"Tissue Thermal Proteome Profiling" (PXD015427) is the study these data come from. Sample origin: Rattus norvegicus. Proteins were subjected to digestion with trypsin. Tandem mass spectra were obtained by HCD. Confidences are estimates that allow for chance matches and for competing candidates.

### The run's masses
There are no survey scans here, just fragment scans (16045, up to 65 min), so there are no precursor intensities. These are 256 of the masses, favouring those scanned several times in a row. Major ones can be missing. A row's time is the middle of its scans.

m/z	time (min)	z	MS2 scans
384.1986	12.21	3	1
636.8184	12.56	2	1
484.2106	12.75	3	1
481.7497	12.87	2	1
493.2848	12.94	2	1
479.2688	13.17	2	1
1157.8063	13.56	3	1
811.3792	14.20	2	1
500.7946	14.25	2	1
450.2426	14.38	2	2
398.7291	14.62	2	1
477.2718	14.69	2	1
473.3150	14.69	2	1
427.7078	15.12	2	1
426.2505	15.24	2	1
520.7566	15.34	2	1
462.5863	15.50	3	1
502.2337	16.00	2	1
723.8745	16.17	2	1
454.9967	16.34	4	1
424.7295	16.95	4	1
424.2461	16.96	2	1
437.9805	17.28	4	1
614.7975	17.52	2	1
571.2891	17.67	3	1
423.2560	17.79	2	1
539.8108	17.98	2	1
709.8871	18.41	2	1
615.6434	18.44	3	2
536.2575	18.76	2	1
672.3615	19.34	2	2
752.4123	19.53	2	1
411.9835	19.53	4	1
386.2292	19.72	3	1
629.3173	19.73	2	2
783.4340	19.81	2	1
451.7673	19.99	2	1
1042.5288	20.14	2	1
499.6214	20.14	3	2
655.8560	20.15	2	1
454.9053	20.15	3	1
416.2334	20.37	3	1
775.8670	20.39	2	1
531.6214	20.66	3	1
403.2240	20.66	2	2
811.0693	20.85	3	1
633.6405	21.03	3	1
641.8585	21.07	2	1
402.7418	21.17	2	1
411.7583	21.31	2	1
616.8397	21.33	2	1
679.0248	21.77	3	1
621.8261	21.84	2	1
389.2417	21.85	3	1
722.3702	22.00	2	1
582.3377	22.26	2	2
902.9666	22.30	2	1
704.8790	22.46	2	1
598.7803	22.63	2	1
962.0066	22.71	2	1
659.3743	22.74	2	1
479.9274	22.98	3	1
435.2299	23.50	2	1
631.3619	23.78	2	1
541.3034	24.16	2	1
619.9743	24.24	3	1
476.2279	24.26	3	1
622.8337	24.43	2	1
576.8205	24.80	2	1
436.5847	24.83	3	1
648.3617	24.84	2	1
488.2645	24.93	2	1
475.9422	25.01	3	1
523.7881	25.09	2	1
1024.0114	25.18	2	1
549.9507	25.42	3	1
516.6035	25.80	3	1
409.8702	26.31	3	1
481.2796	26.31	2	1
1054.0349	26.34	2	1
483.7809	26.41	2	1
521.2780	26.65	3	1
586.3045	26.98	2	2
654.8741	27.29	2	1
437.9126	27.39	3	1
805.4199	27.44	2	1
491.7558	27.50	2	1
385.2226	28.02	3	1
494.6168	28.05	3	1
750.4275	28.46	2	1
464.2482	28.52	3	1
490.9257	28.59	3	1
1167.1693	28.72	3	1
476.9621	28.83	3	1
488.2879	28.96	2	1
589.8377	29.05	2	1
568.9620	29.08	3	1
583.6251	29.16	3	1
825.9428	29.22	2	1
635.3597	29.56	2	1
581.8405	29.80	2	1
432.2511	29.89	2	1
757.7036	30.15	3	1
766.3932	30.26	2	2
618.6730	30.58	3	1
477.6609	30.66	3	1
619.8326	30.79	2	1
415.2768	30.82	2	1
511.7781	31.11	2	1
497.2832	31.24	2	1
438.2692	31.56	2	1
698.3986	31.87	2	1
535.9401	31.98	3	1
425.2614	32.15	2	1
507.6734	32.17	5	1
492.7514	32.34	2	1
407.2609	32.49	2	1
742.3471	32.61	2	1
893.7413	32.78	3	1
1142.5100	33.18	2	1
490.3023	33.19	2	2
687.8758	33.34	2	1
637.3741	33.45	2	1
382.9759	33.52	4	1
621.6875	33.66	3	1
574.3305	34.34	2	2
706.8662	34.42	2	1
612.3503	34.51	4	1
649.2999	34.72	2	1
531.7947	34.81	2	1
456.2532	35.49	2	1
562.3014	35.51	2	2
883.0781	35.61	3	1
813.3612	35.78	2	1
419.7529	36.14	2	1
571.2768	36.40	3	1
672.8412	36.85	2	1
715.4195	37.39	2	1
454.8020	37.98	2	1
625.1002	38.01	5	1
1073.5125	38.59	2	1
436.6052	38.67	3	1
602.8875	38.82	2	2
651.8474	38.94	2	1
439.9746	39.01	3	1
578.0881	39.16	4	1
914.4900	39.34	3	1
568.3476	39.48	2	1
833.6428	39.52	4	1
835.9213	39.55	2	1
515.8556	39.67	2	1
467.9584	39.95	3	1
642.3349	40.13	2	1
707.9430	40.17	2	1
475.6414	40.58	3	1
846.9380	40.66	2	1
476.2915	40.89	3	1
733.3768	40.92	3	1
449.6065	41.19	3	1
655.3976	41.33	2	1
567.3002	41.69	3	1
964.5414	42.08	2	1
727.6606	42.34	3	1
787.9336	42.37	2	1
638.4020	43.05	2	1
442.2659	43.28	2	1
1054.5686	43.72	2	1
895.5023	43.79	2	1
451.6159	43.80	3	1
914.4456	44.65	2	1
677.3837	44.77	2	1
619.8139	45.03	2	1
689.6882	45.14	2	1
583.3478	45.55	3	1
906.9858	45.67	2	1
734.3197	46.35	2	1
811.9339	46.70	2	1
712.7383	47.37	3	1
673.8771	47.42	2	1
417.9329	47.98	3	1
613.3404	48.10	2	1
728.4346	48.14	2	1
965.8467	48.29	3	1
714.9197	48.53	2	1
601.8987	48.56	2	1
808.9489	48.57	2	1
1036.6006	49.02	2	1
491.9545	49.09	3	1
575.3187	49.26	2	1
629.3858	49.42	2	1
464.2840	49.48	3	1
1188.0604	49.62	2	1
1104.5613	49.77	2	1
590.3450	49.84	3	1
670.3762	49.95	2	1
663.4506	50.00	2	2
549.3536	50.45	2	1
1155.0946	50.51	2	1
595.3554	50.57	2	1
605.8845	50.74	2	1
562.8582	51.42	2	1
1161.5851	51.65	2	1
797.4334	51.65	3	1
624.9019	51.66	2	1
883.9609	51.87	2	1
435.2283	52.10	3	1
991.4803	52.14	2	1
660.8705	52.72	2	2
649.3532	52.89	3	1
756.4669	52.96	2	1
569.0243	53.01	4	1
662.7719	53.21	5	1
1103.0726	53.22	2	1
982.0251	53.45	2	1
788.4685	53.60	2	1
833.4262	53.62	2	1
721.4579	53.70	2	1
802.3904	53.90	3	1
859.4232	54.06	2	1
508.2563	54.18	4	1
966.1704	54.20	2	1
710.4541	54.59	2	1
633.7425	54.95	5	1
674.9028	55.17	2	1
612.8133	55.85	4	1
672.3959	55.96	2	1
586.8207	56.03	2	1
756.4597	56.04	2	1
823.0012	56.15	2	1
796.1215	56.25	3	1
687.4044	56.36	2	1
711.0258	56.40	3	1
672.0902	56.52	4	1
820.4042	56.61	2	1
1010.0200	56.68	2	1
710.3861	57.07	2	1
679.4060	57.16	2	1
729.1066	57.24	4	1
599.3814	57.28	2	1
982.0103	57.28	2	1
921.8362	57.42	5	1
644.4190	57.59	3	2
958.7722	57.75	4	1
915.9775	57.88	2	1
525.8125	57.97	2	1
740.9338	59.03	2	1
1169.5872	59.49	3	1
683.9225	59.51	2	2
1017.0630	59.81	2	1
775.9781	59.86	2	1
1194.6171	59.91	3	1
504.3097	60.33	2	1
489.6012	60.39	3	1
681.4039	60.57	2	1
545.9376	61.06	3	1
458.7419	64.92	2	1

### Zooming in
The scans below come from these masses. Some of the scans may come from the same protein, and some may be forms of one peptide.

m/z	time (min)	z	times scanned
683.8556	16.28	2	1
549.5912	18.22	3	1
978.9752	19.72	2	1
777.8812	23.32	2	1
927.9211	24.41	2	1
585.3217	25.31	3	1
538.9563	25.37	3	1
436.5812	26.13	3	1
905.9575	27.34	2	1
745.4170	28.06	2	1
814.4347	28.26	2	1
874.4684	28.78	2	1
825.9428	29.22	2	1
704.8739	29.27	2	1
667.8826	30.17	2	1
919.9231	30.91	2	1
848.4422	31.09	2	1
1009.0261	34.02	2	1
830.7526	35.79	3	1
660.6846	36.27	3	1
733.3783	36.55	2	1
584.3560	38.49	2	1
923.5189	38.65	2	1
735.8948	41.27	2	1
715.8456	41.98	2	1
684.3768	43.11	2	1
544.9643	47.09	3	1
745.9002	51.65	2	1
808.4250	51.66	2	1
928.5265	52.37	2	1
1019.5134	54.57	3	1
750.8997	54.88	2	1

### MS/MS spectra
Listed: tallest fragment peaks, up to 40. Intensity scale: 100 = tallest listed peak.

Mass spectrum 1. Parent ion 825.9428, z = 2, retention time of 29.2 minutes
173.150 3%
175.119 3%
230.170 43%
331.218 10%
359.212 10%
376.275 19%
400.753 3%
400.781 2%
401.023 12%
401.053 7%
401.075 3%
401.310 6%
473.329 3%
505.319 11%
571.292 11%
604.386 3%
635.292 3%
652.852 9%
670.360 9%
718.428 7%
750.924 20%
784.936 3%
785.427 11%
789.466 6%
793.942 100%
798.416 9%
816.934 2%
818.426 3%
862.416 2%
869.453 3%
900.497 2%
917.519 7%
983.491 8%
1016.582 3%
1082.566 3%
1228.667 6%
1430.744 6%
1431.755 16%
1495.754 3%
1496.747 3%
Peak labels:
y1: 376.275
y2: 505.319
y3: 604.386
y4: 718.428
y5: 789.466
y6: 917.519
b1: 359.212
b3: 635.292
b5: 862.416
y6-NH3: 900.497
y9-CH4SO: 1228.667
b3-CH4SO: 571.292
b4-CH4SO: 670.360
b5-CH4SO: 798.416
b6-CH4SO: 869.453
b7-CH4SO: 983.491
b8-CH4SO: 1082.566
a1: 331.218
prec-CH4SO^2+: 793.942
prec-H2O^2+: 816.934
whole tag: 230.170
Ranked matches: {"[+229.1629]-EM[+15.9949]EVQANVEK[+229.1629]": "confident, 99%"}
From: Plexin-A1 (Plxna1, A0A8I6AGW9)

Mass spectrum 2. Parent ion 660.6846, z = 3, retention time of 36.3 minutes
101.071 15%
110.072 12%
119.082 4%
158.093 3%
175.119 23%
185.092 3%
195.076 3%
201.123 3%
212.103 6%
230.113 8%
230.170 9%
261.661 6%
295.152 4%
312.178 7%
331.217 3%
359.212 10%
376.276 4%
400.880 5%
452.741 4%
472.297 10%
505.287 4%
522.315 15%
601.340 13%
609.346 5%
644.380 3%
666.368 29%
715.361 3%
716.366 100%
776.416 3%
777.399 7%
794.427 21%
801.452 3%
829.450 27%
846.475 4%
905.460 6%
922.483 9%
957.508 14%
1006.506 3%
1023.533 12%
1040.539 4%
Peak labels:
y1: 175.119
y2: 312.178
y4: 522.315
y4^2+: 261.661
y5: 609.346
y6: 666.368
y7: 794.427
y8: 922.483
y9: 1023.533
b1: 359.212
b2: 472.297
b3: 601.340
b4: 716.366
b5: 829.450
b6: 957.508
y1-NH3: 158.093
y2-NH3: 295.152
y4-NH3: 505.287
y7-H2O: 776.416
y7-NH3: 777.399
y8-NH3: 905.460
y8-H2O^2+: 452.741
y9-NH3: 1006.506
b7-H2O: 1040.539
a1: 331.217
a5: 801.452
int SP: 185.092
int QT-H2O: 212.103
int QT: 230.113
imm. Q: 101.071
imm. H: 110.072
whole tag: 230.170
Ranked matches: {"[+229.1629]-ELEDLQTQQGSPLHR": "confident, 99%"}
From: Selenoprotein N (Selenon, F1LTZ2)

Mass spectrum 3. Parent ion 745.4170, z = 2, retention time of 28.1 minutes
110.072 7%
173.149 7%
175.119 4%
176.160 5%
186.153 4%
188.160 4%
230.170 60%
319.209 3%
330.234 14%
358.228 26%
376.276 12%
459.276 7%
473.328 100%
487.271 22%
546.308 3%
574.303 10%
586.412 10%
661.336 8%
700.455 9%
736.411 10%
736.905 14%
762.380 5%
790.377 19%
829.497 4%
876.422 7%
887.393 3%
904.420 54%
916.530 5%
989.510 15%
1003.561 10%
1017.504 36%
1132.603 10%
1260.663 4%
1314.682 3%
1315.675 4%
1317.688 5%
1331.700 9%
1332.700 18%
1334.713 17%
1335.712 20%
Peak labels:
y1: 376.276
y2: 473.328
y3: 586.412
y4: 700.455
y5: 829.497
y6: 916.530
y7: 1003.561
y8: 1132.603
b1: 358.228
b2: 487.271
b3: 574.303
b4: 661.336
b5: 790.377
b6: 904.420
b7: 1017.504
b6-NH3: 887.393
a1: 330.234
a2: 459.276
a3: 546.308
a5: 762.380
a6: 876.422
a7: 989.510
prec-H2O^2+: 736.411
prec-NH3^2+: 736.905
whole tag: 230.170
Ranked matches: {"[+229.1629]-QESSENLPK[+229.1629]": "confident, 99%"}
From: Activating transcription factor 7 interacting protein (Atf7ip, A0A8I5ZNS2)

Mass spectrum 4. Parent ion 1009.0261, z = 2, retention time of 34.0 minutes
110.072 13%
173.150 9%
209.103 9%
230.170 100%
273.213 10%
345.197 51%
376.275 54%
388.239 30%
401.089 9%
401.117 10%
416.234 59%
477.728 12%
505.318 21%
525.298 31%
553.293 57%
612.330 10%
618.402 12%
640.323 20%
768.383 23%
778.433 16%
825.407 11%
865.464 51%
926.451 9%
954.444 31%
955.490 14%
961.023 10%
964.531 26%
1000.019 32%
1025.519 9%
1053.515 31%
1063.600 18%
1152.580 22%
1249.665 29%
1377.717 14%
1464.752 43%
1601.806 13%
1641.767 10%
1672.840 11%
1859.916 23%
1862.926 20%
Peak labels:
y1: 376.275
y2: 505.318
y3: 618.402
y4: 778.433
y5: 865.464
y6: 964.531
y7: 1063.600
y9: 1249.665
y10: 1377.717
y11: 1464.752
y12: 1601.806
y13: 1672.840
b1: 345.197
b2: 416.234
b3: 553.293
b4: 640.323
b5: 768.383
b6: 825.407
b7: 954.444
b7^2+: 477.728
b8: 1053.515
b9: 1152.580
b13: 1641.767
a2: 388.239
a3: 525.298
a4: 612.330
a7: 926.451
a8: 1025.519
prec-H2O^2+: 1000.019
int AH: 209.103
imm. H: 110.072
whole tag: 230.170
Ranked matches: {"[+229.1629]-DAHSQGEVVSC[+57.0215]LEK[+229.1629]": "confident, 99%"}
From: Golgi apparatus protein 1 (Glg1, Q62638)

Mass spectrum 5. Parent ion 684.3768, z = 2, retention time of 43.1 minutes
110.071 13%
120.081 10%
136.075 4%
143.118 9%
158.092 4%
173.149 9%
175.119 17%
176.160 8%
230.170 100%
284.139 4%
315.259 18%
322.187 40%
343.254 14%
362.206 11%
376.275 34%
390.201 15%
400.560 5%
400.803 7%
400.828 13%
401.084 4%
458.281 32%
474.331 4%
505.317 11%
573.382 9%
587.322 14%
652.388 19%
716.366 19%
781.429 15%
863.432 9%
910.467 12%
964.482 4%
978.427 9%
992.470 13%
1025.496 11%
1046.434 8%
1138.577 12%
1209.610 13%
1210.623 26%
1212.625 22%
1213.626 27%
Peak labels:
y1: 376.275
y2: 505.317
y3: 652.388
y4: 781.429
y5: 910.467
y6: 1025.496
b1: 343.254
b2: 458.281
b3: 587.322
b4: 716.366
b5: 863.432
b6: 992.470
a1: 315.259
a6: 964.482
imm. F: 120.081
whole tag: 230.170
Ranked matches: {"[+229.1629]-LDEEFEK[+229.1629]": "confident, 99%"}
From: BBX high mobility group box domain containing (Bbx, A0A8I5ZRG6)

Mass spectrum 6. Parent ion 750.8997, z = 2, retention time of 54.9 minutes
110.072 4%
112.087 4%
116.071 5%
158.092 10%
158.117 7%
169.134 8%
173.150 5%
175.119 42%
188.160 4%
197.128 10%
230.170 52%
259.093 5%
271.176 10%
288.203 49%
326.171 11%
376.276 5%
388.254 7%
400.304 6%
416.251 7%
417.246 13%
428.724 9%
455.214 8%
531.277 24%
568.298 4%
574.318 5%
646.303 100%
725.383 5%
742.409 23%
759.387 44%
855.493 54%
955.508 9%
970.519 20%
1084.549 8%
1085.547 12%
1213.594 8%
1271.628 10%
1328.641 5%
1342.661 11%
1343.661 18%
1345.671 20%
Peak labels:
y1: 175.119
y2: 288.203
y3: 417.246
y6: 742.409
y7: 855.493
y8: 970.519
y9: 1085.547
b1: 416.251
b2: 531.277
b3: 646.303
b4: 759.387
b6: 955.508
b7: 1084.549
b8: 1213.594
y1-NH3: 158.092
y2-NH3: 271.176
y6-NH3: 725.383
a1: 388.254
int PV-CO: 169.134
int PV: 197.128
int EE: 259.093
int DIP: 326.171
int PVEE: 455.214
int PVEEL: 568.298
imm. R-NH3: 112.087
whole tag: 230.170
Ranked matches: {"[+229.1629]-WDDIPVEELR": "confident, 99%"}
From: Leukemia inhibitory factor receptor (Lifr, O70535)

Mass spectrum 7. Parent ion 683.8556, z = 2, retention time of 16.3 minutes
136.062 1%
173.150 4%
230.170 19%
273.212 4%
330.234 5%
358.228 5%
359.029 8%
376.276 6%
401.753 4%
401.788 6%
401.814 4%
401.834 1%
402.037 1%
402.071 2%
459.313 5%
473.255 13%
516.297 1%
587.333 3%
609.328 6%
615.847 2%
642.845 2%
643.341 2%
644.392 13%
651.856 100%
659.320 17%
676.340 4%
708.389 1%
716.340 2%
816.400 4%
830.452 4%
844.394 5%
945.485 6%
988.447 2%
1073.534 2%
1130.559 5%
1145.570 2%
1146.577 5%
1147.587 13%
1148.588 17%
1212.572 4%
Peak labels:
y1: 376.276
y4: 708.389
b1: 358.228
b2: 473.255
b4: 659.320
b5: 716.340
b6: 844.394
y2-CH4SO: 459.313
y4-CH4SO: 644.392
y6-CH4SO: 830.452
y7-CH4SO: 945.485
a1: 330.234
a3: 516.297
a6: 816.400
prec-CH4SO^2+: 651.856
whole tag: 230.170
Ranked matches: {"[+229.1629]-QDADGQM[+15.9949]K[+229.1629]": "confident, 99%"}
From: Rho-associated protein kinase 2 (Rock2, Q62868)

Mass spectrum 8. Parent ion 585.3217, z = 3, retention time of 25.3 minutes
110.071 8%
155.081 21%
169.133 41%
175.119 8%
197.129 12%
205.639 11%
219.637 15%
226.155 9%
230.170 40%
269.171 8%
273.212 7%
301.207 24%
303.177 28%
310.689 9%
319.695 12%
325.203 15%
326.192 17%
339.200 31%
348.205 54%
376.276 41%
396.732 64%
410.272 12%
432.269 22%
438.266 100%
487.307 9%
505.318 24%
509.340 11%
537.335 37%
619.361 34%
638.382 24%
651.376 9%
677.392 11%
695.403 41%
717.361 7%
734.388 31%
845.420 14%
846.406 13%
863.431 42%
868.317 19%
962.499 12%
Peak labels:
y1: 376.276
y2: 505.318
y3: 619.361
y4: 734.388
y5: 863.431
y6: 962.499
b1: 301.207
b2: 438.266
b2^2+: 219.637
b3: 537.335
b3^2+: 269.171
b4: 638.382
b4^2+: 319.695
b5: 695.403
b5^2+: 348.205
b6^2+: 396.732
y2-H2O: 487.307
y4-NH3: 717.361
y5-H2O: 845.420
y5-NH3: 846.406
b4-H2O^2+: 310.689
b5-H2O: 677.392
b5-H2O^2+: 339.200
a1: 273.212
a2: 410.272
a3: 509.340
int GP: 155.081
int PV-CO: 169.133
int PV: 197.129
imm. H: 110.071
whole tag: 230.170
Ranked matches: {"[+229.1629]-AHVTGPVEDNEK[+229.1629]": "confident, 99%"}
From: Plexin-A1 (Plxna1, A0A8I6AGW9)

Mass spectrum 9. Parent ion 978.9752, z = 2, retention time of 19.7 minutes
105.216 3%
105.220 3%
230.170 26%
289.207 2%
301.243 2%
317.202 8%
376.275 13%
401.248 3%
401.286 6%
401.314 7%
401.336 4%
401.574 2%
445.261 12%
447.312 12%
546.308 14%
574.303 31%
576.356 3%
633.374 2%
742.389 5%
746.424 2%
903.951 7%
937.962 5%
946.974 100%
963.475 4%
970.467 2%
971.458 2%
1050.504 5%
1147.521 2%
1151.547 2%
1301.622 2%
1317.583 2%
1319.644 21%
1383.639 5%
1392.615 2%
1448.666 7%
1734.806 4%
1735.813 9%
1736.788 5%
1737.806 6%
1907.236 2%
Peak labels:
y1: 376.275
y2: 447.312
y3: 576.356
y11: 1383.639
b1: 317.202
b2: 445.261
b3: 574.303
b5: 742.389
b9: 1147.521
y5-CH4SO: 746.424
y7-CH4SO: 963.475
y8-CH4SO: 1050.504
y9-CH4SO: 1151.547
y11-CH4SO: 1319.644
a1: 289.207
a3: 546.308
prec-CH4SO^2+: 946.974
whole tag: 230.170
Ranked matches: {"[+229.1629]-SQEPATSGC[+57.0215]SM[+15.9949]EAK[+229.1629]": "confident, 99%"}
From: Centrosomal protein 170 (Cep170, A0A0G2K315)

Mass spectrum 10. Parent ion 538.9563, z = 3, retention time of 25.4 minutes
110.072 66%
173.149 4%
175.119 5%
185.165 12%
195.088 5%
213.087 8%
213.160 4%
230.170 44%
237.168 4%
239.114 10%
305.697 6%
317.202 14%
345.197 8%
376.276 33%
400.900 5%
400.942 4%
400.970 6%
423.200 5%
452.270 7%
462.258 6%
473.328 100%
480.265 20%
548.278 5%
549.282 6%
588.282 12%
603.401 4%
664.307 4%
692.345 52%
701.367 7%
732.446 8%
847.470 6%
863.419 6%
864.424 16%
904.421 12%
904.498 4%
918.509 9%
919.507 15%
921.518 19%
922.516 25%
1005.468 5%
Peak labels:
y1: 376.276
y2: 473.328
y2^2+: 237.168
y3^2+: 305.697
y6^2+: 462.258
b1: 317.202
b2: 480.265
b4: 692.345
b6: 904.421
b7: 1005.468
a2: 452.270
int PD: 213.087
int TH: 239.114
imm. H: 110.072
whole tag: 230.170
Ranked matches: {"[+229.1629]-SYPDPDTHPK[+229.1629]": "confident, 99%"}
From: Molybdenum cofactor biosynthesis protein 1 (Mocs1, A6JIC9)

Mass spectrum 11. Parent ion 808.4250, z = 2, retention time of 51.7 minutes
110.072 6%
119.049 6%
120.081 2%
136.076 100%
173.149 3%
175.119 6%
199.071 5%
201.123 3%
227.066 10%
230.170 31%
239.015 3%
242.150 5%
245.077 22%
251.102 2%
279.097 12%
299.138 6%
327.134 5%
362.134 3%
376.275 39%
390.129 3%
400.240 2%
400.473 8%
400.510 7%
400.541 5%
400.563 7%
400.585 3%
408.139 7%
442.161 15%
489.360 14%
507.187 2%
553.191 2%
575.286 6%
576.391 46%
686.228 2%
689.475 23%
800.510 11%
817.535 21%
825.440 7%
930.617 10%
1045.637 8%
Peak labels:
y1: 376.275
y2: 489.360
y3: 576.391
y4: 689.475
y5: 817.535
y6: 930.617
y7: 1045.637
b2: 245.077
b3: 408.139
b5: 686.228
y5-NH3: 800.510
b2-H2O: 227.066
b3-H2O: 390.129
b4-H2O: 553.191
int LS: 201.123
int IQ: 242.150
int DY-CO: 251.102
int DY: 279.097
int YY-CO: 299.138
int YY: 327.134
int DYY: 442.161
imm. Y: 136.076
whole tag: 230.170
Ranked matches: {"EDYYDIQLSIK[+229.1629]": "confident, 99%"}
From: Ubiquitin carboxyl-terminal hydrolase 7 (Usp7, Q4VSI4)

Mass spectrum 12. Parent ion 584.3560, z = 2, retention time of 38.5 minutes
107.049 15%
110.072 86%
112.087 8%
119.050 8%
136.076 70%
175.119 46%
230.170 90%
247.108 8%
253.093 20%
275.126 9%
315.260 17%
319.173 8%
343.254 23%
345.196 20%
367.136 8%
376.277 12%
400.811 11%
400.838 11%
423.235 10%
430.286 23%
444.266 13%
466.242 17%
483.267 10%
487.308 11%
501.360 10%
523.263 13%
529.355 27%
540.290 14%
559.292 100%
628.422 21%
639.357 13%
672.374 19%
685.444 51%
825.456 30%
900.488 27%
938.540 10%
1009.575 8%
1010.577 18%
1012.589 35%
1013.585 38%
Peak labels:
y1: 175.119
y4: 483.267
y5: 540.290
y6: 639.357
y8: 825.456
b1: 343.254
b2: 430.286
b3: 529.355
b4: 628.422
b5: 685.444
y4-NH3: 466.242
y5-NH3: 523.263
a1: 315.260
a3: 501.360
imm. R-NH3: 112.087
whole tag: 230.170
Ranked matches: {"[+229.1629]-LSVVGPPNR": "confident, 99%"}
From: mitogen-activated protein kinase kinase kinase (Map3k2, F1M9D0)

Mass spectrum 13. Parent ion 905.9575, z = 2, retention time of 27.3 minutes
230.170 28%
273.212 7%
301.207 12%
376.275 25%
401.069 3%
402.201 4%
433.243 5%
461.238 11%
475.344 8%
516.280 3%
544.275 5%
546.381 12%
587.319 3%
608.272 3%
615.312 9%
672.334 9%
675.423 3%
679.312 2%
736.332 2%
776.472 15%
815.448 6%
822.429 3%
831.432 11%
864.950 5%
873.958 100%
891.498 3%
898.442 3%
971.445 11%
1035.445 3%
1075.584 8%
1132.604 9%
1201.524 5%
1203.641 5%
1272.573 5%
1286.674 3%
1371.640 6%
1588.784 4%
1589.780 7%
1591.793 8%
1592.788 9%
Peak labels:
y1: 376.275
y2: 475.344
y3: 546.381
y4: 675.423
y5: 776.472
y6: 891.498
y8: 1075.584
y9: 1132.604
y10: 1203.641
b1: 301.207
b2: 461.238
b3: 608.272
b4: 679.312
b5: 736.332
b8: 1035.445
y11-CH4SO: 1286.674
b3-CH4SO: 544.275
b4-CH4SO: 615.312
b5-CH4SO: 672.334
b8-CH4SO: 971.445
b11-CH4SO: 1272.573
b12-CH4SO: 1371.640
a1: 273.212
a2: 433.243
prec-CH4SO^2+: 873.958
whole tag: 230.170
Ranked matches: {"[+229.1629]-AC[+57.0215]M[+15.9949]AGPSDTEAVK[+229.1629]": "confident, 99%"}
From: Kinectin 1 (Ktn1, A0A8I6A4W2)

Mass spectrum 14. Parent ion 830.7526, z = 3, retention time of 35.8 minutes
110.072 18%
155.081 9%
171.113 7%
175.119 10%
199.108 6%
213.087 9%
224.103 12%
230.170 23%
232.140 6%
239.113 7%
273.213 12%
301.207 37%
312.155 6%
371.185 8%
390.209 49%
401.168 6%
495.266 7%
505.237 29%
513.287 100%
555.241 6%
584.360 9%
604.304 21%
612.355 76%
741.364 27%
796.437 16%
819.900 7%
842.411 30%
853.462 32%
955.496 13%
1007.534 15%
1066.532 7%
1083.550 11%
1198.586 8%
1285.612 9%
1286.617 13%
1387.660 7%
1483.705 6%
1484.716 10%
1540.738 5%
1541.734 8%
Peak labels:
y1: 175.119
y2: 232.140
y4: 390.209
y5: 505.237
y6: 604.304
y7: 741.364
y7^2+: 371.185
y8: 842.411
y9: 955.496
y10: 1083.550
y11: 1198.586
y12: 1285.612
y14: 1483.705
y15: 1540.738
b1: 301.207
b3: 513.287
b4: 612.355
b6: 796.437
b7: 853.462
b9: 1007.534
y10-NH3: 1066.532
a1: 273.213
a4: 584.360
int GP: 155.081
int PT-CO: 171.113
int PT: 199.108
int PD: 213.087
int TH: 239.113
int PDV: 312.155
int PTSD: 401.168
int PGPTSD: 555.241
imm. H: 110.072
whole tag: 230.170
y12 isotope: 1286.617
y14 isotope: 1484.716
y15 isotope: 1541.734
Ranked matches: {"[+229.1629]-APDVPSGPGPTSDQLTHVDSAGR": "confident, 99%"}
From: Molybdenum cofactor biosynthesis protein 1 (Mocs1, A6JIC9)

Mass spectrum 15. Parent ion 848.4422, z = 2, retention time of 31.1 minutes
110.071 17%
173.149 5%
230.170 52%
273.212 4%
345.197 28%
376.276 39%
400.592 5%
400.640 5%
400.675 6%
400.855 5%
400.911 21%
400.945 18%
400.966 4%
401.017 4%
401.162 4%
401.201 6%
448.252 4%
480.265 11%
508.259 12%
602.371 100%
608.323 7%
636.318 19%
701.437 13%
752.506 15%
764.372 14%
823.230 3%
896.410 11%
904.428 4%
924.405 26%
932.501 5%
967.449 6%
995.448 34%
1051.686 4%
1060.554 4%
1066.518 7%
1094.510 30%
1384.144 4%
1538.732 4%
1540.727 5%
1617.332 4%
Peak labels:
y1: 376.276
y3: 602.371
y4: 701.437
y6: 932.501
y7: 1060.554
b1: 345.197
b2: 508.259
b3: 636.318
b4: 764.372
b5: 924.405
b6: 995.448
b7: 1094.510
a2: 480.265
a3: 608.323
a5: 896.410
a6: 967.449
a7: 1066.518
whole tag: 230.170
Ranked matches: {"[+229.1629]-DYQQC[+57.0215]AVPEK[+229.1629]": "confident, 99%"}
From: AMSH-like protease (Stambpl1, M0RA63)

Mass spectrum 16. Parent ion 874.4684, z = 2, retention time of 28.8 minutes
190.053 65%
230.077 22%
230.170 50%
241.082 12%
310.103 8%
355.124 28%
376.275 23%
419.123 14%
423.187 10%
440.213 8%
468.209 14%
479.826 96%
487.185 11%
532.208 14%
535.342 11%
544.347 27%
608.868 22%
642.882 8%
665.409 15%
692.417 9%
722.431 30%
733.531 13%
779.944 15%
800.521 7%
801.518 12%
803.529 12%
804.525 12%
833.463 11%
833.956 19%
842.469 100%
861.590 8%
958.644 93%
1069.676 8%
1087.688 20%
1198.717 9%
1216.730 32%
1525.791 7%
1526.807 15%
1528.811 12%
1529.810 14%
Peak labels:
y1: 376.275
y2: 733.531
y3: 861.590
y4: 958.644
y5: 1087.688
y5^2+: 544.347
y6: 1216.730
y6^2+: 608.868
y7^2+: 665.409
y8^2+: 722.431
y9^2+: 779.944
b1: 190.053
b3: 419.123
b4: 532.208
y5-H2O: 1069.676
y5-H2O^2+: 535.342
y6-H2O: 1198.717
b2-CH4SO: 241.082
b3-CH4SO: 355.124
b4-CH4SO: 468.209
prec-CH4SO^2+: 842.469
int DN: 230.077
whole tag: 230.170
Ranked matches: {"[+42.0106]-M[+15.9949]DNIEEPQK[+229.1629]K[+229.1629]": "confident, 99%"}
From: Activating transcription factor 7 interacting protein (Atf7ip, A0A8I5ZNS2)

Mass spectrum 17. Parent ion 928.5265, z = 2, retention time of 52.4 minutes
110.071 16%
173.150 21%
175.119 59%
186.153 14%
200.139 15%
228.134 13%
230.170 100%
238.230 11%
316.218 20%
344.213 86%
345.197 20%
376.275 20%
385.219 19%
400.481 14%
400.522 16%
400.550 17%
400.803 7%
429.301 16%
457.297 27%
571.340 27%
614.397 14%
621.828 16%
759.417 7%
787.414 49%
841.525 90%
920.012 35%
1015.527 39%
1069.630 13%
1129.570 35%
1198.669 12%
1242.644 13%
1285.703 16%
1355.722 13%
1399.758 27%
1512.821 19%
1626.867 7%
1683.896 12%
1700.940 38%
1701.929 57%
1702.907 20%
Peak labels:
y1: 175.119
y5: 614.397
y7: 841.525
y9: 1069.630
y10: 1198.669
y11: 1285.703
y12: 1399.758
y13: 1512.821
b1: 344.213
b2: 457.297
b3: 571.340
b5: 787.414
b7: 1015.527
b8: 1129.570
b9: 1242.644
b10: 1355.722
y3-NH3: 385.219
a1: 316.218
a2: 429.301
a5: 759.417
prec-NH3^2+: 920.012
int LN-CO: 200.139
int LN: 228.134
whole tag: 230.170
Ranked matches: {"[+229.1629]-NLNSEIDNILVNLR": "confident, 99%"}
From: Trifunctional enzyme subunit alpha, mitochondrial (Hadha, Q64428)

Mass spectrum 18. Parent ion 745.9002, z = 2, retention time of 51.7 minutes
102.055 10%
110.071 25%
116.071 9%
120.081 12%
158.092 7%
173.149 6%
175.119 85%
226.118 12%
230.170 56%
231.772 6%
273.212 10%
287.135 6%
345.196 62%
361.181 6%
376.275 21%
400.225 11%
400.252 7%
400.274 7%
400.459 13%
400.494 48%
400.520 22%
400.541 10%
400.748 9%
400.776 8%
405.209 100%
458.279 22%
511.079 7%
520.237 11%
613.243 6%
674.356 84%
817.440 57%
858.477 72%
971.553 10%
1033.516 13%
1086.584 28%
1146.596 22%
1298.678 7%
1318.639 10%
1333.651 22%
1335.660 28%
Peak labels:
y1: 175.119
y3: 405.209
y4: 520.237
y7: 817.440
y9: 1033.516
y10: 1146.596
b1: 345.196
b2: 458.279
b4: 674.356
b6: 858.477
b7: 971.553
b8: 1086.584
y1-NH3: 158.092
y2-NH3: 287.135
b10-H2O: 1298.678
imm. E: 102.055
whole tag: 230.170
Ranked matches: {"[+229.1629]-DLTDALLDTER": "confident, 99%"}
From: Autophagy related 2A (Atg2a, A0A8I6A310)

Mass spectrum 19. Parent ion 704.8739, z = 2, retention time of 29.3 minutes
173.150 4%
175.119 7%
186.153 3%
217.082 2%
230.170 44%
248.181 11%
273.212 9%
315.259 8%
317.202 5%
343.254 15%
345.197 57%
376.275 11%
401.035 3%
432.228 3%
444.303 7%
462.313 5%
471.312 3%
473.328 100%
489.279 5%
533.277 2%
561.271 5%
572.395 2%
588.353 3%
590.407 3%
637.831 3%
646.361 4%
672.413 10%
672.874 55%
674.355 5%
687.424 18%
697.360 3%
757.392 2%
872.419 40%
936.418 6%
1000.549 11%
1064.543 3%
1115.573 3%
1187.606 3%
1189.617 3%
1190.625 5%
Peak labels:
y1: 376.275
y2: 473.328
y3: 588.353
y7: 1064.543
b1: 345.197
b2: 432.228
b3: 561.271
b4: 674.355
b6: 936.418
y7-CH4SO: 1000.549
b5-CH4SO: 757.392
b6-CH4SO: 872.419
a1: 317.202
a3: 533.277
a4: 646.361
prec-CH4SO^2+: 672.874
int SE: 217.082
whole tag: 230.170
Ranked matches: {"[+229.1629]-N[+0.9840]SELM[+15.9949]DPK[+229.1629]": "confident, 99%"}
From: Golgi apparatus protein 1 (Glg1, Q62638)

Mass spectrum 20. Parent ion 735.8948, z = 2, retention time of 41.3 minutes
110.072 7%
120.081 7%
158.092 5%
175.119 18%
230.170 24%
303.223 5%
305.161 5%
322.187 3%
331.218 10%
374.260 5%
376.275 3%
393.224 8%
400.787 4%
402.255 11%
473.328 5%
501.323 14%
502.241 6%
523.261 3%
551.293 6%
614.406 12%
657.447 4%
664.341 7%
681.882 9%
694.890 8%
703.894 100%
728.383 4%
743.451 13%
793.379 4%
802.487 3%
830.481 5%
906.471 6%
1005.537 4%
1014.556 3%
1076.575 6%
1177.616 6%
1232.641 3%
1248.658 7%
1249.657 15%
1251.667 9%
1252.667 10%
Peak labels:
y1: 175.119
y2: 322.187
y3: 393.224
b1: 331.218
b2: 402.255
b3: 501.323
b4: 614.406
b5: 743.451
b6: 830.481
y1-NH3: 158.092
y2-NH3: 305.161
y6-CH4SO: 664.341
y7-CH4SO: 793.379
y8-CH4SO: 906.471
y9-CH4SO: 1005.537
y10-CH4SO: 1076.575
a1: 303.223
a2: 374.260
a3: 473.328
a6: 802.487
prec-CH4SO^2+: 703.894
imm. F: 120.081
whole tag: 230.170
Ranked matches: {"[+229.1629]-TAVLESM[+15.9949]TAFR": "confident, 99%"}
From: Delta-aminolevulinic acid dehydratase (Alad, P06214)

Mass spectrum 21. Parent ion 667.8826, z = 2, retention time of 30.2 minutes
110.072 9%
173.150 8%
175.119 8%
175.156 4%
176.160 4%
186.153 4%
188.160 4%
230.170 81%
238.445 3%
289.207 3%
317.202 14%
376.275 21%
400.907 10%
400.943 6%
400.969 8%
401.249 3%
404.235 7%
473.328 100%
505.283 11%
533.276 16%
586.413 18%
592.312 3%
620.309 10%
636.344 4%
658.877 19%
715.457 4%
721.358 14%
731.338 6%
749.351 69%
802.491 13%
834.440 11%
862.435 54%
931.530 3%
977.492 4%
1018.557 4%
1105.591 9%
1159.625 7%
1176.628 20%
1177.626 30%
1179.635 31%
Peak labels:
y1: 376.275
y2: 473.328
y3: 586.413
y4: 715.457
y5: 802.491
y6: 931.530
y7: 1018.557
b1: 317.202
b2: 404.235
b3: 533.276
b4: 620.309
b5: 749.351
b6: 862.435
b5-H2O: 731.338
a1: 289.207
a3: 505.283
a4: 592.312
a5: 721.358
a6: 834.440
prec-H2O^2+: 658.877
whole tag: 230.170
Ranked matches: {"[+229.1629]-SSESELPK[+229.1629]": "confident, 99%"}
From: Centrosomal protein 170 (Cep170, A0A0G2K315)

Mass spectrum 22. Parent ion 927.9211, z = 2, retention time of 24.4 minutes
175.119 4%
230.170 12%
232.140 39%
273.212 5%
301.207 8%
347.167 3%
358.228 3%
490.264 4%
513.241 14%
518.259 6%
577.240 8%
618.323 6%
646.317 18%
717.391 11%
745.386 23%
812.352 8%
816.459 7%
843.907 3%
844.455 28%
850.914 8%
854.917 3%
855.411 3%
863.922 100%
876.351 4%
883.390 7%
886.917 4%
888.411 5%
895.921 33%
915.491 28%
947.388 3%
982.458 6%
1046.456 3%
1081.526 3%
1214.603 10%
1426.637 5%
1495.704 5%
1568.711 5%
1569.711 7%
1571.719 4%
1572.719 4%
Peak labels:
y1: 175.119
y2: 232.140
y3: 347.167
b1: 301.207
b2: 358.228
b3: 518.259
b4: 646.317
b5: 745.386
b6: 844.455
b7: 915.491
b10: 1214.603
y5-CH4SO: 577.240
y8-CH4SO: 876.351
y9-CH4SO: 947.388
y10-CH4SO: 1046.456
a1: 273.212
a3: 490.264
a4: 618.323
a5: 717.391
a6: 816.459
prec-CH4SO^2+: 895.921
whole tag: 230.170
Ranked matches: {"[+229.1629]-AGC[+57.0215]QVVAPSDM[+15.9949]M[+15.9949]DGR": "confident, 99%"}
From: Delta-aminolevulinic acid dehydratase (Alad, P06214)

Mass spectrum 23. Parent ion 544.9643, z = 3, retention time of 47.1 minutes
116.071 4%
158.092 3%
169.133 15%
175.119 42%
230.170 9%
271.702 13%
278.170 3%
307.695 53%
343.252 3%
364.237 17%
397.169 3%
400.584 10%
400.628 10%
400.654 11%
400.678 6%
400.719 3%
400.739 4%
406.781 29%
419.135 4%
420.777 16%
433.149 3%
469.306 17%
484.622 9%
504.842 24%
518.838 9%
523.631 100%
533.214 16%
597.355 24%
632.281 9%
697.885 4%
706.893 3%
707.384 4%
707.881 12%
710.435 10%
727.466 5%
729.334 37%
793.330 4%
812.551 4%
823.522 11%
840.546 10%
Peak labels:
y1: 175.119
y6: 793.330
y6^2+: 397.169
b1: 343.252
b3^2+: 307.695
b4: 727.466
b4^2+: 364.237
b5: 840.546
b5^2+: 420.777
b6^2+: 469.306
b7^2+: 518.838
y1-NH3: 158.092
y3-NH3: 433.149
y4-CH4SO: 533.214
y5-CH4SO: 632.281
y6-CH4SO: 729.334
b3-NH3: 597.355
b4-NH3: 710.435
b5-NH3: 823.522
a5: 812.551
prec-CH4SO^3+: 523.631
whole tag: 230.170
Ranked matches: {"[+229.1629]-IRDLLPVM[+15.9949]C[+57.0215]DR": "confident, 99%"}
From: Ubiquitin carboxyl-terminal hydrolase 7 (Usp7, Q4VSI4)

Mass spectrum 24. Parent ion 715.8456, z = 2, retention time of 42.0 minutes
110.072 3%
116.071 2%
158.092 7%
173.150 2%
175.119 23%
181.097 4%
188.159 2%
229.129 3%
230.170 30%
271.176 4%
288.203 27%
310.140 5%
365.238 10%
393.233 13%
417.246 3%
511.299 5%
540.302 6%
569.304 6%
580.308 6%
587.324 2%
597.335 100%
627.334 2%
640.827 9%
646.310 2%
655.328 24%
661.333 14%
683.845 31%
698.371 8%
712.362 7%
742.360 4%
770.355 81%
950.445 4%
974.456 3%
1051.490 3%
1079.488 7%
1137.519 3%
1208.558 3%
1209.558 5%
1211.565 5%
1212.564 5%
Peak labels:
y1: 175.119
y2: 288.203
y3: 417.246
y5: 661.333
b1: 393.233
b2: 540.302
b3: 655.328
b4: 770.355
y1-NH3: 158.092
y2-NH3: 271.176
y5-CH4SO: 597.335
y6-CH4SO: 712.362
y8-CH4SO: 974.456
b6-CH4SO: 950.445
b7-CH4SO: 1079.488
a1: 365.238
a3: 627.334
a4: 742.360
prec-CH4SO^2+: 683.845
whole tag: 230.170
Ranked matches: {"[+229.1629]-YFDDPM[+15.9949]ELR": "confident, 99%"}
From: ADP-ribosylation factor GTPase-activating protein 3 (Arfgap3, Q4KLN7)

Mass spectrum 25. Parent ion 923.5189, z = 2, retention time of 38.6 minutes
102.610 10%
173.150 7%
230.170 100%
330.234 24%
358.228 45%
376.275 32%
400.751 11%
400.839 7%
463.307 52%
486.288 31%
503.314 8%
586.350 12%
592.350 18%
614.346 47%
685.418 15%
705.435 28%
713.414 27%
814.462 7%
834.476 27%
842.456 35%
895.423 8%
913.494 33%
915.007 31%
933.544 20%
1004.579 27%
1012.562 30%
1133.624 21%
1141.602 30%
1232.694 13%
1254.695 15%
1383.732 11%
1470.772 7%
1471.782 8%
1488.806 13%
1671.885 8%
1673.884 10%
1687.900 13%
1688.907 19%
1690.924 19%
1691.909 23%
Peak labels:
y1: 376.275
y2: 463.307
y3: 592.350
y4: 705.435
y5: 834.476
y6: 933.544
y7: 1004.579
y8: 1133.624
y9: 1232.694
y11: 1488.806
b1: 358.228
b2: 486.288
b3: 614.346
b4: 713.414
b5: 842.456
b6: 913.494
b7: 1012.562
b8: 1141.602
b9: 1254.695
b10: 1383.732
b11: 1470.772
y11-NH3: 1471.782
a1: 330.234
a3: 586.350
a4: 685.418
a5: 814.462
prec-NH3^2+: 915.007
whole tag: 230.170
Ranked matches: {"[+229.1629]-QQQVEAVELESK[+229.1629]": "confident, 99%"}
From: Kinectin 1 (Ktn1, A0A8I6A4W2)

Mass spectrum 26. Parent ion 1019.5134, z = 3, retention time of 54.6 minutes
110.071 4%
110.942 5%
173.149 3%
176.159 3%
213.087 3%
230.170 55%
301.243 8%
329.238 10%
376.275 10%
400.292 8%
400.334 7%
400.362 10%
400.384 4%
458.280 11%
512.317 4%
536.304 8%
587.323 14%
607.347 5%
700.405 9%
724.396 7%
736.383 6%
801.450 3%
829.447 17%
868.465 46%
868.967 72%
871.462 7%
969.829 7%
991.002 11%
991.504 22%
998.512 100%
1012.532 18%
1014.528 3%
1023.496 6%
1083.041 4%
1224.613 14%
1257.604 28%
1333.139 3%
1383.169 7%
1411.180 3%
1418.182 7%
Peak labels:
y1: 376.275
y2: 536.304
y3: 607.347
y4: 736.383
y6: 1012.532
y8: 1224.613
y12^2+: 868.465
b1: 329.238
b2: 458.280
b3: 587.323
b4: 700.405
b5: 829.447
b9-CH4SO: 1257.604
a1: 301.243
a5: 801.450
int IRLE: 512.317
whole tag: 230.170
y12^2+ isotope: 868.967
Ranked matches: {"[+229.1629]-VEELEM[+15.9949]TEDIRLEPDLYEAC[+57.0215]K[+229.1629]": "confident, 99%"}
From: Golgi apparatus protein 1 (Glg1, Q62638)

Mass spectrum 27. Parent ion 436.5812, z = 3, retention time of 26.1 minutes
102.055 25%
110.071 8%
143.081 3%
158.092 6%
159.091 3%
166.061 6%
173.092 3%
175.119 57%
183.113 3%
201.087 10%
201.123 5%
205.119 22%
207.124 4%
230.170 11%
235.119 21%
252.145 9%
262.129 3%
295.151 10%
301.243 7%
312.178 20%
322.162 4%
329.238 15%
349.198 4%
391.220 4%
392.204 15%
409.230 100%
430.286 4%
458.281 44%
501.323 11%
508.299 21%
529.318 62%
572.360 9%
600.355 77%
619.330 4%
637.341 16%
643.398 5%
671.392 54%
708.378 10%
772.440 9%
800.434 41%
Peak labels:
y1: 175.119
y2: 312.178
y3: 409.230
y3^2+: 205.119
y4: 508.299
y5: 637.341
y6: 708.378
b1: 329.238
b2: 458.281
b3: 529.318
b4: 600.355
b5: 671.392
b6: 800.434
y1-NH3: 158.092
y2-NH3: 295.151
y3-H2O: 391.220
y3-NH3: 392.204
y5-H2O: 619.330
a1: 301.243
a2: 430.286
a3: 501.323
a4: 572.360
a5: 643.398
a6: 772.440
int AA: 143.081
int EA-CO: 173.092
int EA: 201.087
int PH-CO: 207.124
int PH: 235.119
imm. E: 102.055
imm. H: 110.071
whole tag: 230.170
Ranked matches: {"[+229.1629]-VEAAAEVPHR": "confident, 99%"}
From: Centrosomal protein 170 (Cep170, A0A0G2K315)

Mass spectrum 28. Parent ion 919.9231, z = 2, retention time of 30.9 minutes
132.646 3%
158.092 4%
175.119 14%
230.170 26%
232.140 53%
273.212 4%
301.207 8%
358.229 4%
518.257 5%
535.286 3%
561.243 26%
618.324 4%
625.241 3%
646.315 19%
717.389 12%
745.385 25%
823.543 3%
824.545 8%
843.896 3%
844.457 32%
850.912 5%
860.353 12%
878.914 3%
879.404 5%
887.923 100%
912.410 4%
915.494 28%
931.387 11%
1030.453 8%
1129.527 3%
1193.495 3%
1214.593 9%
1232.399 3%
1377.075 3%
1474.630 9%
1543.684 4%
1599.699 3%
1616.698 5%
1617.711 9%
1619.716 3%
Peak labels:
y1: 175.119
y2: 232.140
y5: 625.241
b1: 301.207
b2: 358.229
b3: 518.257
b4: 646.315
b5: 745.385
b6: 844.457
b7: 915.494
b10: 1214.593
y1-NH3: 158.092
y5-CH4SO: 561.243
y8-CH4SO: 860.353
y9-CH4SO: 931.387
y11-CH4SO: 1129.527
a1: 273.212
a4: 618.324
a5: 717.389
prec-CH4SO^2+: 887.923
whole tag: 230.170
Ranked matches: {"[+229.1629]-AGC[+57.0215]QVVAPSDM[+15.9949]MDGR": "tentative, 50%", "[+229.1629]-AGC[+57.0215]QVVAPSDMM[+15.9949]DGR": "tentative, 50%"}
From: Delta-aminolevulinic acid dehydratase (Alad, P06214)

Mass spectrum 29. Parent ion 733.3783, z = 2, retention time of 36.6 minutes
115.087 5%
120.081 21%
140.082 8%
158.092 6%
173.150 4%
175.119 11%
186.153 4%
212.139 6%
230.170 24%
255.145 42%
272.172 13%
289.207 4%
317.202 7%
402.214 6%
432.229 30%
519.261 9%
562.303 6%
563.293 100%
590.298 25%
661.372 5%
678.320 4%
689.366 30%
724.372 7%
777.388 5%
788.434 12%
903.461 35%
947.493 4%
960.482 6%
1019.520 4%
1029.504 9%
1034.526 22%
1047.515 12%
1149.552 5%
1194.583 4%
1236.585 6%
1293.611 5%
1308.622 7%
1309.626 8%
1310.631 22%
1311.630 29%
Peak labels:
y1: 175.119
y2: 272.172
y5: 563.293
y6: 678.320
y7: 777.388
y9: 947.493
y10: 1034.526
y11: 1149.552
b1: 317.202
b2: 432.229
b3: 519.261
b4: 590.298
b5: 689.366
b6: 788.434
b7: 903.461
b8: 960.482
b9: 1047.515
b10: 1194.583
y1-NH3: 158.092
y2-NH3: 255.145
y3-NH3: 402.214
b9-H2O: 1029.504
a1: 289.207
a4: 562.303
a5: 661.372
a9: 1019.520
prec-H2O^2+: 724.372
imm. F: 120.081
whole tag: 230.170
Ranked matches: {"[+229.1629]-SDSAVVDGSFPR": "confident, 99%"}
From: NHL repeat containing 2 (Nhlrc2, A0ABK0M4I3)

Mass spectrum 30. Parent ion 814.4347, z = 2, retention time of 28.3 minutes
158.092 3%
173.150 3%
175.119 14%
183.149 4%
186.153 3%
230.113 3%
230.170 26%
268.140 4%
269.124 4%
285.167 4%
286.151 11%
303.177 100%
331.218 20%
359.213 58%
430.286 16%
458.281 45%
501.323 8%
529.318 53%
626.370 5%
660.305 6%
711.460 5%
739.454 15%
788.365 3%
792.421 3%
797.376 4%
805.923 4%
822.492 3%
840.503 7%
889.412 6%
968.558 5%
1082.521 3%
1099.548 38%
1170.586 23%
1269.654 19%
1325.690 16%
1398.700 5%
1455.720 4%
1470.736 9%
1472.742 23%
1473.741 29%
Peak labels:
y1: 175.119
y2: 303.177
y6: 660.305
y7: 788.365
y8: 889.412
y10: 1099.548
y11: 1170.586
y12: 1269.654
b1: 359.213
b2: 458.281
b3: 529.318
b4: 626.370
b5: 739.454
b6: 840.503
b7: 968.558
b11: 1325.690
y1-NH3: 158.092
y2-H2O: 285.167
y2-NH3: 286.151
y10-NH3: 1082.521
b6-H2O: 822.492
a1: 331.218
a2: 430.286
a3: 501.323
a5: 711.460
prec-NH3^2+: 805.923
int TQ: 230.113
whole tag: 230.170
Ranked matches: {"[+229.1629]-EVAPITQGQGDQR": "confident, 99%"}
From: Plexin-A1 (Plxna1, A0A8I6AGW9)

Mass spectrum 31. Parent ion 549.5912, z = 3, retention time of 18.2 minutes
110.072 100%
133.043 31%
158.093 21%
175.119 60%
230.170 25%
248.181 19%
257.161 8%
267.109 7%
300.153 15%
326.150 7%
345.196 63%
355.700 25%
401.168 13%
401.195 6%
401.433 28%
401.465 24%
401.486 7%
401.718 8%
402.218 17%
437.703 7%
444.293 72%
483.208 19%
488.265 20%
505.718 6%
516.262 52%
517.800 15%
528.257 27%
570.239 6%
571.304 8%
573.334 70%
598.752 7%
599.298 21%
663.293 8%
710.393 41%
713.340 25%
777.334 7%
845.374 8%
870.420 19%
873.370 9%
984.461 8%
Peak labels:
y1: 175.119
y4: 444.293
y5: 573.334
y6: 710.393
y6^2+: 355.700
y7: 870.420
y8: 984.461
b1: 345.196
b2: 402.218
b3: 516.262
b4: 663.293
b5: 777.334
y1-NH3: 158.093
y2-NH3: 257.161
b4-CH4SO: 599.298
b5-CH4SO: 713.340
b6-CH4SO: 873.370
a3: 488.265
prec-CH4SO^3+: 528.257
int HE: 267.109
int EGI: 300.153
imm. H: 110.072
imm. C(cam): 133.043
whole tag: 230.170
Ranked matches: {"[+229.1629]-N[+0.9840]GNM[+15.9949]NC[+57.0215]HEGIVR": "confident, 99%"}
From: Ribonuclease 4 (Rnase4, O55004)

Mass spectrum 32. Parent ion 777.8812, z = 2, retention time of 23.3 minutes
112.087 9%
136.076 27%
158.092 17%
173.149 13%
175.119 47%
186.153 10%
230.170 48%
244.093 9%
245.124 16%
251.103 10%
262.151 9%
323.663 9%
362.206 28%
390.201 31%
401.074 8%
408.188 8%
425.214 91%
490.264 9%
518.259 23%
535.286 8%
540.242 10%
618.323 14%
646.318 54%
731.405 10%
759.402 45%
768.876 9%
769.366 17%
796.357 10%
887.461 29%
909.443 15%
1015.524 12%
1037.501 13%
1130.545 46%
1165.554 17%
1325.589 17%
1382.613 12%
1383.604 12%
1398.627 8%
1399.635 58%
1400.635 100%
Peak labels:
y1: 175.119
y2: 262.151
y3: 425.214
y4: 540.242
y6: 796.357
y7: 909.443
y8: 1037.501
y9: 1165.554
b1: 390.201
b2: 518.259
b3: 646.318
b4: 759.402
b5: 887.461
b6: 1015.524
b7: 1130.545
y1-NH3: 158.092
y2-NH3: 245.124
y3-NH3: 408.188
a1: 362.206
a2: 490.264
a3: 618.323
a4: 731.405
prec-H2O^2+: 768.876
prec-NH3^2+: 769.366
int QD: 244.093
int YS: 251.103
imm. R-NH3: 112.087
imm. Y: 136.076
whole tag: 230.170
Ranked matches: {"[+229.1629]-C[+57.0215]QQLQQDYSR": "confident, 99%"}
From: CDK5 regulatory subunit-associated protein 3 (Cdk5rap3, Q9JLH7)

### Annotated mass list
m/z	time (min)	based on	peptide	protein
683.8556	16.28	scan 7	[+229.1629]-QDADGQM[+15.9949]K[+229.1629]	Rock2
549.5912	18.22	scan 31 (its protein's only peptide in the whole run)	[+229.1629]-N[+0.9840]GNM[+15.9949]NC[+57.0215]HEGIVR	Rnase4 (rests on one peptide)
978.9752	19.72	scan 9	[+229.1629]-SQEPATSGC[+57.0215]SM[+15.9949]EAK[+229.1629]	Cep170
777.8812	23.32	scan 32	[+229.1629]-C[+57.0215]QQLQQDYSR	Cdk5rap3
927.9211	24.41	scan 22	[+229.1629]-AGC[+57.0215]QVVAPSDM[+15.9949]M[+15.9949]DGR	Alad
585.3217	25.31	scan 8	[+229.1629]-AHVTGPVEDNEK[+229.1629]	Plxna1
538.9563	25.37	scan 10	[+229.1629]-SYPDPDTHPK[+229.1629]	Mocs1
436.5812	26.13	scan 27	[+229.1629]-VEAAAEVPHR	Cep170
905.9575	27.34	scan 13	[+229.1629]-AC[+57.0215]M[+15.9949]AGPSDTEAVK[+229.1629]	Ktn1
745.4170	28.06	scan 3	[+229.1629]-QESSENLPK[+229.1629]	Atf7ip
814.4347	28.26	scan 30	[+229.1629]-EVAPITQGQGDQR	Plxna1
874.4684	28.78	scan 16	[+42.0106]-M[+15.9949]DNIEEPQK[+229.1629]K[+229.1629]	Atf7ip
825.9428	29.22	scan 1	[+229.1629]-EM[+15.9949]EVQANVEK[+229.1629]	Plxna1
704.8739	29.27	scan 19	[+229.1629]-N[+0.9840]SELM[+15.9949]DPK[+229.1629]	Glg1
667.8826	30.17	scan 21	[+229.1629]-SSESELPK[+229.1629]	Cep170
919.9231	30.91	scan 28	[+229.1629]-AGC[+57.0215]QVVAPSDM[+15.9949]MDGR (site uncertain)	Alad
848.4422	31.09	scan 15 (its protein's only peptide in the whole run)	[+229.1629]-DYQQC[+57.0215]AVPEK[+229.1629]	Stambpl1 (rests on one peptide)
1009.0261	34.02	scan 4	[+229.1629]-DAHSQGEVVSC[+57.0215]LEK[+229.1629]	Glg1
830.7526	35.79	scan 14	[+229.1629]-APDVPSGPGPTSDQLTHVDSAGR	Mocs1
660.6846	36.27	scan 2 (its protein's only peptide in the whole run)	[+229.1629]-ELEDLQTQQGSPLHR	Selenon (rests on one peptide)
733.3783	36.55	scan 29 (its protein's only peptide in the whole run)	[+229.1629]-SDSAVVDGSFPR	Nhlrc2 (rests on one peptide)
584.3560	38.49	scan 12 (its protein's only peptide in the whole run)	[+229.1629]-LSVVGPPNR	Map3k2 (rests on one peptide)
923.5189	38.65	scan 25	[+229.1629]-QQQVEAVELESK[+229.1629]	Ktn1
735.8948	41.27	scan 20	[+229.1629]-TAVLESM[+15.9949]TAFR	Alad
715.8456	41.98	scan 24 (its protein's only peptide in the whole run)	[+229.1629]-YFDDPM[+15.9949]ELR	Arfgap3 (rests on one peptide)
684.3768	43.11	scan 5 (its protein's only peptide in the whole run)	[+229.1629]-LDEEFEK[+229.1629]	Bbx (rests on one peptide)
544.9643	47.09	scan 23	[+229.1629]-IRDLLPVM[+15.9949]C[+57.0215]DR	Usp7
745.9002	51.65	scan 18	[+229.1629]-DLTDALLDTER	Atg2a
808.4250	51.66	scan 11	EDYYDIQLSIK[+229.1629]	Usp7
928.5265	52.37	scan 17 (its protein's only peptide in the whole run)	[+229.1629]-NLNSEIDNILVNLR	Hadha (rests on one peptide)
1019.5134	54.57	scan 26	[+229.1629]-VEELEM[+15.9949]TEDIRLEPDLYEAC[+57.0215]K[+229.1629]	Glg1
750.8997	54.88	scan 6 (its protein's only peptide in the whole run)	[+229.1629]-WDDIPVEELR	Lifr (rests on one peptide)

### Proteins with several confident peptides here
- Scans 1, 8 and 30: 3 peptides of Plexin-A1 (Plxna1, A0A8I6AGW9). These scans cover residues 182-193, 723-735 and 1443-1452 of its 1995 residues.
- Scans 3 and 16: 2 peptides of Activating transcription factor 7 interacting protein (Atf7ip, A0A8I5ZNS2). These scans cover residues 9-18 and 532-540 of its 1317 residues.
- Scans 4, 19 and 26: 3 peptides of Golgi apparatus protein 1 (Glg1, Q62638). These scans cover residues 251-264, 799-819 and 901-908 of its 1171 residues.
- Scans 9, 21 and 27: 3 peptides of Centrosomal protein 170 (Cep170, A0A0G2K315). These scans cover residues 125-132, 143-152 and 203-216 of its 1650 residues.
- Scans 10 and 14: 2 peptides of Molybdenum cofactor biosynthesis protein 1 (Mocs1, A6JIC9). These scans cover residues 451-460 and 468-490 of its 636 residues.
- Scans 11 and 23: 2 peptides of Ubiquitin carboxyl-terminal hydrolase 7 (Usp7, Q4VSI4). These scans cover residues 346-356 and 714-724 of its 1103 residues.
- Scans 13 and 25: 2 peptides of Kinectin 1 (Ktn1, A0A8I6A4W2). These scans cover residues 1036-1047 and 1078-1090 of its 1325 residues.
- Scans 20, 22 and 28: 2 peptides of Delta-aminolevulinic acid dehydratase (Alad, P06214). These scans cover residues 160-174 and 298-308 of its 330 residues.